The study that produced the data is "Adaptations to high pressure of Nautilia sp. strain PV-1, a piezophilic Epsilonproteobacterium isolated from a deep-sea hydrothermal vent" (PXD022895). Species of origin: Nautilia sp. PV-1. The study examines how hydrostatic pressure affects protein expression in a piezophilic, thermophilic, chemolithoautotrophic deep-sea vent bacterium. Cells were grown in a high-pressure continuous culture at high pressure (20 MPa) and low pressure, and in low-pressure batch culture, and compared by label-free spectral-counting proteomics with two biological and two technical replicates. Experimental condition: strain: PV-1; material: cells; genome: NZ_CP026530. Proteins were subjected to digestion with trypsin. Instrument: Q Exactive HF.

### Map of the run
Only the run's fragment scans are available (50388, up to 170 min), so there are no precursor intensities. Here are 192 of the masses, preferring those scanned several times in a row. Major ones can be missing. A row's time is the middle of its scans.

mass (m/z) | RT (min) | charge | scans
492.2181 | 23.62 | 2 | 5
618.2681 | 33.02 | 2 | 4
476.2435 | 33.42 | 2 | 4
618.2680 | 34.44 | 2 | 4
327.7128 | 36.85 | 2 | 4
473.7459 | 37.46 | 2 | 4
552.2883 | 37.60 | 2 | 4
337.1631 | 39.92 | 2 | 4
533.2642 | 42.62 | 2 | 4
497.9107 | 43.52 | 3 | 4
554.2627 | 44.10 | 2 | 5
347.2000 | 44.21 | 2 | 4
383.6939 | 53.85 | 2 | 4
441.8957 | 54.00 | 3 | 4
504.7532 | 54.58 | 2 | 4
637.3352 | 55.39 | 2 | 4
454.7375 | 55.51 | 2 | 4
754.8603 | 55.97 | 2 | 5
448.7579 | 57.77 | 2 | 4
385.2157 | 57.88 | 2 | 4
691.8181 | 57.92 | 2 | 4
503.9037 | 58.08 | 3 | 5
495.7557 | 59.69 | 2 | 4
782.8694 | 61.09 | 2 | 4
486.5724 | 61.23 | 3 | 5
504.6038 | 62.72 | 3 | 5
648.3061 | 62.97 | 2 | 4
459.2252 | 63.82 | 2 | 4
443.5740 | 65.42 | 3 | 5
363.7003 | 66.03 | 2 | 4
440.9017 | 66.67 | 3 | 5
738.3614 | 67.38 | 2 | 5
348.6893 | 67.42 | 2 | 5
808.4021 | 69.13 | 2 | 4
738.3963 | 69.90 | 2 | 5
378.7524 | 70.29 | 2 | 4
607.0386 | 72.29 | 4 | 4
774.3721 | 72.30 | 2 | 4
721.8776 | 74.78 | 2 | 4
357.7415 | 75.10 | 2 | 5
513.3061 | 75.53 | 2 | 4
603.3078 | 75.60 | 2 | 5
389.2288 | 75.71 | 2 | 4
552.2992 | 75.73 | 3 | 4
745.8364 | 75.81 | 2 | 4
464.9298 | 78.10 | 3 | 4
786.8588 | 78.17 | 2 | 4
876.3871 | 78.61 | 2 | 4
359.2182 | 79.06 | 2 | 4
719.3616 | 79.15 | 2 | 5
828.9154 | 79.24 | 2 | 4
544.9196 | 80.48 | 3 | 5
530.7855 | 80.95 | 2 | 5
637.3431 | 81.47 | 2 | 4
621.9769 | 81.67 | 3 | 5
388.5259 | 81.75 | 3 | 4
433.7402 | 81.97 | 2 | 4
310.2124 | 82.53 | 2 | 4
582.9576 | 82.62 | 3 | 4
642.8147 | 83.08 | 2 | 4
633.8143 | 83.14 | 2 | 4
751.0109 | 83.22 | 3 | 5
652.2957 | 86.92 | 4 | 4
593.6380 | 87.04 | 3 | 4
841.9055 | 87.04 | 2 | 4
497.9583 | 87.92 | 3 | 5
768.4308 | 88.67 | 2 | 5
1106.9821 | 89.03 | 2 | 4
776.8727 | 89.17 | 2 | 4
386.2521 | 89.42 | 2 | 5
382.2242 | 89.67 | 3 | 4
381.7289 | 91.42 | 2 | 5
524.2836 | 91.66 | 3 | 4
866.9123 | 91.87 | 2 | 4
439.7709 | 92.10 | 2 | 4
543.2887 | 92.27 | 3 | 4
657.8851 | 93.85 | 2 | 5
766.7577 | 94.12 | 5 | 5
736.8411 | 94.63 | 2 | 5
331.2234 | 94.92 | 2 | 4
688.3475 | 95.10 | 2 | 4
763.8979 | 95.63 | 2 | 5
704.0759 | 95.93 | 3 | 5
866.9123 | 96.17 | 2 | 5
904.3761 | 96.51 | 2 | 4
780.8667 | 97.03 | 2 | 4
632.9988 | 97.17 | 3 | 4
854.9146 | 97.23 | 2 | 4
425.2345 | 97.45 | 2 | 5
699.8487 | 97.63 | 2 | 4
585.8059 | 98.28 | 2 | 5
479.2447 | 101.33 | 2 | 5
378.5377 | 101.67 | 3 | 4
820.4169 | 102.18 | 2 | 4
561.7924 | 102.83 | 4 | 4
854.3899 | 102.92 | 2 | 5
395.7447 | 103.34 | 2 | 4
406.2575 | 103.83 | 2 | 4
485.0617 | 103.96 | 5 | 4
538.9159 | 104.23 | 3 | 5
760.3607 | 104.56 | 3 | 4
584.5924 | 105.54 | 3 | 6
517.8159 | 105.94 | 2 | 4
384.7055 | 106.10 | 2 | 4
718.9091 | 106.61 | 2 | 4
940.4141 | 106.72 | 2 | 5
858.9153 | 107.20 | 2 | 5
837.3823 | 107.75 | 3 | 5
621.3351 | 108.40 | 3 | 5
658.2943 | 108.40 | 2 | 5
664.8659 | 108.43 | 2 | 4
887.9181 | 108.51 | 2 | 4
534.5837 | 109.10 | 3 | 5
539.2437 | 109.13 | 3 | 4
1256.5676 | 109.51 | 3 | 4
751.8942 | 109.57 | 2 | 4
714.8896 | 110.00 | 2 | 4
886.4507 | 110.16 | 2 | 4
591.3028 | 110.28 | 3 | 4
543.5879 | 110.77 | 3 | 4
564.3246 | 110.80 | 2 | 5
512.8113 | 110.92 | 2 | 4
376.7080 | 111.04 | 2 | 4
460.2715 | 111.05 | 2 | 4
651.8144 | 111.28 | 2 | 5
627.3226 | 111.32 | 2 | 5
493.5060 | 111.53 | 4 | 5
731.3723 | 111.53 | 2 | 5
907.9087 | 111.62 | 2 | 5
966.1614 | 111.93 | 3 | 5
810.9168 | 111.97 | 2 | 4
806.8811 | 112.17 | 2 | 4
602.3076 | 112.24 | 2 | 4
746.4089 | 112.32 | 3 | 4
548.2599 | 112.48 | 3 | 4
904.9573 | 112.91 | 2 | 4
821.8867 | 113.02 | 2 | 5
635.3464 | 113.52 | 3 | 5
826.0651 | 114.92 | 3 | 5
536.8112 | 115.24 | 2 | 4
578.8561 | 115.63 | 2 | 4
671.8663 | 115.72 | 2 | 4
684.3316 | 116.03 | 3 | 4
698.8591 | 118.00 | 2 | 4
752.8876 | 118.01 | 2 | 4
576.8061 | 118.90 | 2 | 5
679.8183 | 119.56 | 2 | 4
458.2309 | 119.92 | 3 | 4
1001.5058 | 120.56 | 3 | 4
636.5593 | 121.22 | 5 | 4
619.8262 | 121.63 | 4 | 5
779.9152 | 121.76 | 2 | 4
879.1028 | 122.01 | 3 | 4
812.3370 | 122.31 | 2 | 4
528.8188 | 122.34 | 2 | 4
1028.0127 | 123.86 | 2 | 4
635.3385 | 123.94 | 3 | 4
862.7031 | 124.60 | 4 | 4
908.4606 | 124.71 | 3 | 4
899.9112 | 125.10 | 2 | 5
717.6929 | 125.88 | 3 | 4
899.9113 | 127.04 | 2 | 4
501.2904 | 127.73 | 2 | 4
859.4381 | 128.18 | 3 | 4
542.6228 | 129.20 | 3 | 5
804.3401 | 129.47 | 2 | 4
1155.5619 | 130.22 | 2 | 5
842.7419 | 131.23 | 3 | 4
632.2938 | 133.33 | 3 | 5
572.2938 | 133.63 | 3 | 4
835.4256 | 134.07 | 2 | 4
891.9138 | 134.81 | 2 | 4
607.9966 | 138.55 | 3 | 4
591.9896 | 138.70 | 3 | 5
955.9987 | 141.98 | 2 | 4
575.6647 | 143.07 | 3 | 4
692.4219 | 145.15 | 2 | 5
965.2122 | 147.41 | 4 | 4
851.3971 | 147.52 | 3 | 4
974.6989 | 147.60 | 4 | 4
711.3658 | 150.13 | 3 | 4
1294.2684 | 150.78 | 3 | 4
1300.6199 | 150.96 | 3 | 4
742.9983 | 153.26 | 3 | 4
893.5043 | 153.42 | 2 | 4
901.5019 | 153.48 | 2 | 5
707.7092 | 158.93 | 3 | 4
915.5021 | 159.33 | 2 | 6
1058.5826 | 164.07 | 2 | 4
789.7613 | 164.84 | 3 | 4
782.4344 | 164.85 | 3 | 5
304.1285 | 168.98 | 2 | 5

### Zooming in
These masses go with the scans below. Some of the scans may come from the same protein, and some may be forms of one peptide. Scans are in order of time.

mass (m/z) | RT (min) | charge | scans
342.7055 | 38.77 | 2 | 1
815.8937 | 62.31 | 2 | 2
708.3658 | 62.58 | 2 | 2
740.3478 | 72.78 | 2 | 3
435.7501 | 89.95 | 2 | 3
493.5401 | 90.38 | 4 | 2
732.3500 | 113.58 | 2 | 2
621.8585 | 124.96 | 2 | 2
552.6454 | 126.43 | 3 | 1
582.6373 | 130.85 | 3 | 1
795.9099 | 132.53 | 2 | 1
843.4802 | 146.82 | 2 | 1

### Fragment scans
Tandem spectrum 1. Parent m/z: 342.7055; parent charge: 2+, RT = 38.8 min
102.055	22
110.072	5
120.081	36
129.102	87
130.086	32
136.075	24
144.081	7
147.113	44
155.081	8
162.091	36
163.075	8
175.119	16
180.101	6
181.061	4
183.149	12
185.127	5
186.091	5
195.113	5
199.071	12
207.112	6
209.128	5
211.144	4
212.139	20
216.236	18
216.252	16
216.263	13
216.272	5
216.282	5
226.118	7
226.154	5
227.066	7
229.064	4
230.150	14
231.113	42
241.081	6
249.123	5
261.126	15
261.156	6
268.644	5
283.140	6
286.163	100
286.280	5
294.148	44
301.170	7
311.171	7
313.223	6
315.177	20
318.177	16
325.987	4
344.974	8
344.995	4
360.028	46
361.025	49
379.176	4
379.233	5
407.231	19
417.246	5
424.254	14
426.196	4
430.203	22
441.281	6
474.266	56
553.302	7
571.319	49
Peak assignments:
  147.113 y1
  261.156 y2
  318.177 y3
  417.246 y4
  209.128 y4(2+)
  474.266 y5
  571.319 y6
  286.163 y6(2+)
  211.144 b2
  424.254 b5
  129.102 y1-H2O
  130.086 y1-NH3
  183.149 a2
  311.171 internal PGVG
Suggested sequence: LPGVGNK - near certain, 99%

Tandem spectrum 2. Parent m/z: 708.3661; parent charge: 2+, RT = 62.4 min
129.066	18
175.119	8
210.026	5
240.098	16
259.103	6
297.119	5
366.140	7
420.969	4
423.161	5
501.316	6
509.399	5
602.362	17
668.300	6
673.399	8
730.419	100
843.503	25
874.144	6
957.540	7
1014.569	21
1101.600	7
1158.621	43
Peak assignments:
  175.119 y1
  501.316 y4
  602.362 y5
  673.399 y6
  730.419 y7
  843.503 y8
  957.540 y9
  1014.569 y10
  1101.600 y11
  1158.621 y12
  240.098 b2-H2O
  297.119 b3-H2O
  668.300 b7-H2O
  129.066 internal GA
  259.103 internal SGN
Suggested sequence: EQGSGNIGATNVLR - near certain, 99%

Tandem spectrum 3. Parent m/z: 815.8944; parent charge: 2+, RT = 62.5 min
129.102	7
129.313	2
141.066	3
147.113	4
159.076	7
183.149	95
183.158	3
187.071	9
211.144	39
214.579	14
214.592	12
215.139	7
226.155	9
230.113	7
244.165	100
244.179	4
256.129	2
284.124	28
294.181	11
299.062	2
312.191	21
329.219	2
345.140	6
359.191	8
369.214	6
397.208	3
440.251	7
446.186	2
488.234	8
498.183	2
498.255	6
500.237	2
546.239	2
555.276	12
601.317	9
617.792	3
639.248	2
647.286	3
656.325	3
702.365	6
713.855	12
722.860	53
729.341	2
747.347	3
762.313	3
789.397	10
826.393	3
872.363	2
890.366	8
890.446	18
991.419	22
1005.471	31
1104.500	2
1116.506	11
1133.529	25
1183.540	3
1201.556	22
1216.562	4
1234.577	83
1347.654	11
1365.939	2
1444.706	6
Peak assignments: -
Suggested sequence: no peptide assigned

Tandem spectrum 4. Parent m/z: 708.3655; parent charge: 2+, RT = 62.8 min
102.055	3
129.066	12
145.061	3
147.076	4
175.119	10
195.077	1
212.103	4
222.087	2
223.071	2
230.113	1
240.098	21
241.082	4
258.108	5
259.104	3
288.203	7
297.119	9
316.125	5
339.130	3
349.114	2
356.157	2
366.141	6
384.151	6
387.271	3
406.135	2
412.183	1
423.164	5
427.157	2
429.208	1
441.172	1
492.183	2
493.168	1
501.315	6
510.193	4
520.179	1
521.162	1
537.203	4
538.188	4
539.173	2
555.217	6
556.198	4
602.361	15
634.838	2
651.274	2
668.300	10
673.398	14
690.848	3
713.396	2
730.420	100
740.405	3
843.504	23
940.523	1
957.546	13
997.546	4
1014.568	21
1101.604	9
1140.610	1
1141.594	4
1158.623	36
Same precursor as scan 2 and at about the same time. The peaks in common include scan 2's y5, y6, y7, y8, y9, y10, y11 and y12.
Peak assignments:
  175.119 y1
  288.203 y2
  387.271 y3
  501.315 y4
  602.361 y5
  673.398 y6
  730.420 y7
  843.504 y8
  957.546 y9
  1014.568 y10
  1101.604 y11
  1158.623 y12
  258.108 b2
  713.396 y7-NH3
  940.523 y9-NH3
  997.546 y10-NH3
  1140.610 y12-H2O
  1141.594 y12-NH3
  634.838 y13-H2O(2+)
  240.098 b2-H2O
  241.082 b2-NH3
  297.119 b3-H2O
  384.151 b4-H2O
  441.172 b5-H2O
  555.217 b6-H2O
  556.198 b6-NH3
  668.300 b7-H2O
  102.055 a1
  230.113 a2
  129.066 internal GA
  145.061 internal GS
  259.104 internal SGN
  316.125 internal GSGN
Suggested sequence: EQGSGNIGATNVLR - near certain, 99%

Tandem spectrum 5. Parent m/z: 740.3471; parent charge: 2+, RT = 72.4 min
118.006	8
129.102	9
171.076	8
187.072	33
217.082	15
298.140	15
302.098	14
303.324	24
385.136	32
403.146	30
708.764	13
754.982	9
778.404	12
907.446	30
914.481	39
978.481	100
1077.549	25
Peak assignments:
  778.404 y6
  907.446 y7
  978.481 y8
  1077.549 y9
  187.072 b2
  302.098 b3
  403.146 b4
  129.102 y1-H2O
  914.481 y8-CH4SO
  385.136 b4-H2O
  217.082 internal DT
Suggested sequence: GEDTVAEEM[Oxidation]EIIK - near certain, 99%

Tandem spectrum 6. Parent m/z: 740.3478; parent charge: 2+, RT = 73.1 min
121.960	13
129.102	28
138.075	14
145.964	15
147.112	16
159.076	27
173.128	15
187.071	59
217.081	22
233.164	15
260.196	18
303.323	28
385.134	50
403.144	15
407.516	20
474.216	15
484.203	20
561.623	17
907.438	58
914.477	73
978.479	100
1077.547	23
The same precursor as scan 5. Recurring here: that scan's b2, b4, y7, y8 and y9.
Peak assignments:
  147.112 y1
  260.196 y2
  907.438 y7
  978.479 y8
  1077.547 y9
  187.071 b2
  403.144 b4
  129.102 y1-H2O
  914.477 y8-CH4SO
  385.134 b4-H2O
  484.203 b5-H2O
  159.076 a2
  217.081 internal DT
Suggested sequence: GEDTVAEEM[Oxidation]EIIK - near certain, 99%

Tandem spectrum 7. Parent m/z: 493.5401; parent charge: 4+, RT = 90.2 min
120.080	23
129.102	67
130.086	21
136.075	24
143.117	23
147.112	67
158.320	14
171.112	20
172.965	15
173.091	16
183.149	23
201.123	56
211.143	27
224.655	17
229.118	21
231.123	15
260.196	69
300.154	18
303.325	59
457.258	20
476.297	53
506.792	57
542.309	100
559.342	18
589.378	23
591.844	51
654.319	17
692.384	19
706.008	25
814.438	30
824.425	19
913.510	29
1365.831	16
Peak assignments:
  147.112 y1
  260.196 y2
  814.438 y7
  913.510 y8
  457.258 y8(2+)
  506.792 y9(2+)
  542.309 y10(2+)
  591.844 y11(2+)
  476.297 b4
  589.378 b5
  129.102 y1-H2O
  130.086 y1-NH3
  143.117 internal VA-CO
  171.112 internal VA
  183.149 internal PL-CO
  201.123 internal EV-CO
  211.143 internal PL
  229.118 internal EV
  300.154 internal AEV
Suggested sequence: KHPLIAEVAVVGRPDEIK - near certain, 99%

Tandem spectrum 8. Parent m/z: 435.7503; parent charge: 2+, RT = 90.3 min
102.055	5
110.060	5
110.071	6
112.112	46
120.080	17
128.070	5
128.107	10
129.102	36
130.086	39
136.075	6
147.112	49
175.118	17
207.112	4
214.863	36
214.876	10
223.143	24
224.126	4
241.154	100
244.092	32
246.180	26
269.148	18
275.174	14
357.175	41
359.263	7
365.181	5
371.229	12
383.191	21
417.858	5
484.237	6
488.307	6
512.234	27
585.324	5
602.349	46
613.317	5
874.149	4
Peak assignments:
  147.112 y1
  246.180 y2
  359.263 y3
  488.307 y4
  602.349 y5
  269.148 b2
  383.191 b3
  512.234 b4
  129.102 y1-H2O
  130.086 y1-NH3
  585.324 y5-NH3
  365.181 b3-H2O
  128.070 a1
  241.154 a2
  484.237 a4
  244.092 internal NE
  357.175 internal INE
  102.055 imm(E)
Suggested sequence: [Delta:H(2)C(2)]-EINEIVK - likely, 65%; or [Delta:H(2)C(2)]-ELNELVK - long shot, 25%

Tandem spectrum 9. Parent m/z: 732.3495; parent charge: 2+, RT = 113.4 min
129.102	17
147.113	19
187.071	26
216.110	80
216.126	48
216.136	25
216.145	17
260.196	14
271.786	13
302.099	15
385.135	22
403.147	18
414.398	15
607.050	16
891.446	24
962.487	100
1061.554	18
Against scan 5, the neutral mass is about 16.00 Da lighter. The peaks in common include that scan's b2, b3 and b4. Moved by the same mass: scan 5's y7 to 891.446, y8 to 962.487, y9 to 1061.554.
Peak assignments:
  147.113 y1
  260.196 y2
  891.446 y7
  962.487 y8
  1061.554 y9
  187.071 b2
  302.099 b3
  403.147 b4
  129.102 y1-H2O
  385.135 b4-H2O
Suggested sequence: GEDTVAEEMEIIK - near certain, 99%

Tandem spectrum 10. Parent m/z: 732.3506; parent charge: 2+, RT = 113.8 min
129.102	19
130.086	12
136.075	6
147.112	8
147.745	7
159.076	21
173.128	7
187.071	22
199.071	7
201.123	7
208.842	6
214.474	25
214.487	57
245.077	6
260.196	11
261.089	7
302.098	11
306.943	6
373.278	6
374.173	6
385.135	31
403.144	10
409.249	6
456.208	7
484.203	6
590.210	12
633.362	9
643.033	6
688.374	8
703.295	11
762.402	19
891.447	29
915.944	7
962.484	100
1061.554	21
Same precursor as scan 9 and at about the same time. The peaks in common include scan 9's b2, b3, b4, y1, y2, y7, y8 and y9.
Peak assignments:
  147.112 y1
  260.196 y2
  373.278 y3
  633.362 y5
  762.402 y6
  891.447 y7
  962.484 y8
  1061.554 y9
  187.071 b2
  302.098 b3
  403.144 b4
  129.102 y1-H2O
  130.086 y1-NH3
  385.135 b4-H2O
  484.203 b5-H2O
  159.076 a2
  173.128 internal TV-CO
  201.123 internal TV
  245.077 internal ED
  261.089 internal EM
  374.173 internal MEI
Suggested sequence: GEDTVAEEMEIIK - near certain, 99%

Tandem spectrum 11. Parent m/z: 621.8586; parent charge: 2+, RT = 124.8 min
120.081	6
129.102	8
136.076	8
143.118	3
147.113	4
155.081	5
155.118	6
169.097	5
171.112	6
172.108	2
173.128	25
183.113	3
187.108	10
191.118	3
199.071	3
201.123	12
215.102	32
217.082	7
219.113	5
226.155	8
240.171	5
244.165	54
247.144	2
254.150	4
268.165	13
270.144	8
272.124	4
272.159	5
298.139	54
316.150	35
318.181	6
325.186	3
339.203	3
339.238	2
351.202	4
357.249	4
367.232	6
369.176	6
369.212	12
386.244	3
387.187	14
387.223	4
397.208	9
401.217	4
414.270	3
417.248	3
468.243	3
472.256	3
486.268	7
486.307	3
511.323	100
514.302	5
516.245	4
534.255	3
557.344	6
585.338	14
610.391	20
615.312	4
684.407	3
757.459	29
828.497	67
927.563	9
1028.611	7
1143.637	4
Peak assignments:
  147.113 y1
  244.165 y2
  357.249 y3
  414.270 y4
  511.323 y5
  610.391 y6
  757.459 y7
  828.497 y8
  927.563 y9
  1028.611 y10
  1143.637 y11
  215.102 b2
  316.150 b3
  129.102 y1-H2O
  226.155 y2-H2O
  339.238 y3-H2O
  298.139 b3-H2O
  397.208 b4-H2O
  468.243 b5-H2O
  615.312 b6-H2O
  187.108 a2
  143.118 internal VA-CO
  155.081 internal PG
  171.112 internal VA
  173.128 internal TV-CO
  183.113 internal TV-H2O
  191.118 internal AF-CO
  199.071 internal DT-H2O
  201.123 internal TV
  217.082 internal DT
  219.113 internal AF
  247.144 internal FV
  254.150 internal VPG
  268.165 internal PGL
  272.159 internal TVA
  318.181 internal VAF
  367.232 internal VPGL
  387.187 internal DTVA
  401.217 internal FVPG
  417.248 internal VAFV
  120.081 imm(F)
Suggested sequence: VDTVAFVPGLPK - near certain, 99%

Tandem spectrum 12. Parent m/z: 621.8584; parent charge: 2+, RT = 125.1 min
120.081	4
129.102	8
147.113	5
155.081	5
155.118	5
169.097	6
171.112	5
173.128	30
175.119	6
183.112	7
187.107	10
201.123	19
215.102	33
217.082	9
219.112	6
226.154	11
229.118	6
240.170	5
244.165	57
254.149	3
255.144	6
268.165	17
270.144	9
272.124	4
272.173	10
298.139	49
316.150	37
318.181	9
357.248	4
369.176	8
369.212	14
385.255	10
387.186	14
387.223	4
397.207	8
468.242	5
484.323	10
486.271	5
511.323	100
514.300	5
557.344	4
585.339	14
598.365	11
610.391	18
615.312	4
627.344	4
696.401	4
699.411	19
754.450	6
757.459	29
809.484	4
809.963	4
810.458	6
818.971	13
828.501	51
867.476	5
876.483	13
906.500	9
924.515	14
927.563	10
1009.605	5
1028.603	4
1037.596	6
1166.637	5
The same precursor as scan 11 and at about the same time. Shared peaks include scan 11's y2, y3, y5, y6, y7, y8, y9 and y10.
Peak assignments:
  147.113 y1
  244.165 y2
  357.248 y3
  511.323 y5
  610.391 y6
  757.459 y7
  828.501 y8
  927.563 y9
  1028.603 y10
  215.102 b2
  316.150 b3
  129.102 y1-H2O
  226.154 y2-H2O
  298.139 b3-H2O
  397.207 b4-H2O
  468.242 b5-H2O
  615.312 b6-H2O
  187.107 a2
  155.081 internal PG
  171.112 internal VA
  173.128 internal TV-CO
  183.112 internal TV-H2O
  201.123 internal TV
  217.082 internal DT
  219.112 internal AF
  254.149 internal VPG
  268.165 internal PGL
  318.181 internal VAF
  387.186 internal DTVA
  120.081 imm(F)
Suggested sequence: VDTVAFVPGLPK - near certain, 99%

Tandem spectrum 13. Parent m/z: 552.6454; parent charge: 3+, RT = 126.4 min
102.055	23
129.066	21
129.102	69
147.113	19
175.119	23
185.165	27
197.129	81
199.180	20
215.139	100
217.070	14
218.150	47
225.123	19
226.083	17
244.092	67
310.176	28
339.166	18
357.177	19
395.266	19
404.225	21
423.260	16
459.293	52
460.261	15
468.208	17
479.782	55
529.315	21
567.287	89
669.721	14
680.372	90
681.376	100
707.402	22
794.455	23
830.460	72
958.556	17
Peak assignments:
  147.113 y1
  218.150 y2
  459.293 y5
  830.460 y8
  958.556 y9
  479.782 y9(2+)
  529.315 y10(2+)
  707.402 y13(2+)
  357.177 b3
  129.102 y1-H2O
  225.123 b2-H2O
  339.166 b3-H2O
  468.208 b4-H2O
  102.055 a1
  215.139 a2
  129.066 internal GA
  226.083 internal NE-H2O
  244.092 internal NE
Suggested sequence: EINEIVKEEIGAIAK - near certain, 99%

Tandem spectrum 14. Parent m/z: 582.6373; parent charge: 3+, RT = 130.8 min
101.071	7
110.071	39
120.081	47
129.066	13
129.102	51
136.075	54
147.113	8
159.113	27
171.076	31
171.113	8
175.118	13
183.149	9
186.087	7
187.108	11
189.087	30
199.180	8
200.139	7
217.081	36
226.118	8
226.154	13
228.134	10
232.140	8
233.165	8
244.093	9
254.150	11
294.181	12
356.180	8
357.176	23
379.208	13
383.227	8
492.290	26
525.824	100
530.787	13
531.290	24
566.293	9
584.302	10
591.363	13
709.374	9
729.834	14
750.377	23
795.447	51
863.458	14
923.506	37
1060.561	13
Peak assignments:
  175.118 y1
  232.140 y2
  379.208 y3
  492.290 y4
  591.363 y5
  795.447 y7
  923.506 y8
  1060.561 y9
  530.787 y9(2+)
  217.081 b2
  189.087 a2
  357.176 internal LNE
  101.071 imm(Q)
  110.071 imm(H)
  120.081 imm(F)
Suggested sequence: TDLNELHQGFVLFGR - near certain, 99%

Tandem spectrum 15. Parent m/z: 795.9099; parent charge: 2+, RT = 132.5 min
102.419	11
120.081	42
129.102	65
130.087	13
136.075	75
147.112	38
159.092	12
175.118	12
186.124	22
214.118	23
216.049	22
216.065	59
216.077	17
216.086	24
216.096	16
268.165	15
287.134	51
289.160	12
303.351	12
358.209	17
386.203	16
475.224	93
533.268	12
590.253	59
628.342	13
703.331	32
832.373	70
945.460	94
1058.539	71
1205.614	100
Peak assignments:
  175.118 y1
  289.160 y2
  475.224 y4
  590.253 y5
  703.331 y6
  832.373 y7
  945.460 y8
  1058.539 y9
  1205.614 y10
  287.134 b3
  386.203 b4
  533.268 b5
  628.342 b6-H2O
  358.209 a4
  186.124 internal NV-CO
  214.118 internal NV
  120.081 imm(F)
Suggested sequence: TANVFLIELN[Deamidated]GENR - near certain, 99%

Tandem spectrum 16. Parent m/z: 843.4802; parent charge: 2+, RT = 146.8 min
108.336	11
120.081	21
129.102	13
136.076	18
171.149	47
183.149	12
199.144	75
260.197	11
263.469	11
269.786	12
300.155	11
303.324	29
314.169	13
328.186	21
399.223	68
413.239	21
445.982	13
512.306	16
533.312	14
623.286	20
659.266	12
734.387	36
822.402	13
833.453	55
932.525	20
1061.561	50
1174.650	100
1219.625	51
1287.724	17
Peak assignments:
  260.197 y2
  533.312 y4
  734.387 y6
  833.453 y7
  932.525 y8
  1061.561 y9
  1174.650 y10
  1287.724 y11
  199.144 b2
  328.186 b3
  399.223 b4
  512.306 b5
  129.102 y1-H2O
  171.149 a2
  300.155 internal VEA
  314.169 internal EAI
  413.239 internal VEAI
Suggested sequence: VVEAIIEVVNSC[Carbamidomethyl]ILK - near certain, 99%

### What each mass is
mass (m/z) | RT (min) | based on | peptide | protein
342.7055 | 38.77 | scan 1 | LPGVGNK | nth
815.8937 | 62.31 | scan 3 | unknown | -
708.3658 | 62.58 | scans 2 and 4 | EQGSGNIGATNVLR | plsY
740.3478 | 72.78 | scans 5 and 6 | GEDTVAEEM[Oxidation]EIIK | acsA
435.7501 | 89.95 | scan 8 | [Delta:H(2)C(2)]-EINEIVK (I or L uncertain) | acsA
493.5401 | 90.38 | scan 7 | KHPLIAEVAVVGRPDEIK | acsA
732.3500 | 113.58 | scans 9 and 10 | GEDTVAEEMEIIK | acsA
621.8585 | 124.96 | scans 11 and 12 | VDTVAFVPGLPK | acsA
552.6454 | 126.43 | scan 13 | EINEIVKEEIGAIAK | acsA
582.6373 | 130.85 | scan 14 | TDLNELHQGFVLFGR | nth
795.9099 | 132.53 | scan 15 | TANVFLIELN[Deamidated]GENR | nth
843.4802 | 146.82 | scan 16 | VVEAIIEVVNSC[Carbamidomethyl]ILK | acsA

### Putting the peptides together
- Scans 1, 14 and 15: 3 peptides of Endonuclease III (nth, B9L8T3, Nautilia profundicola). These scans cover residues 117-137 and 172-186 of its 214 residues.
- Scans 5, 6, 7, 8, 9, 10, 11, 12, 13 and 16: 6 peptides of Acetyl-coenzyme A synthetase (acsA, B9L9V3, Nautilia profundicola). These scans cover residues 537-554, 566-605 and 637-651 of its 651 residues.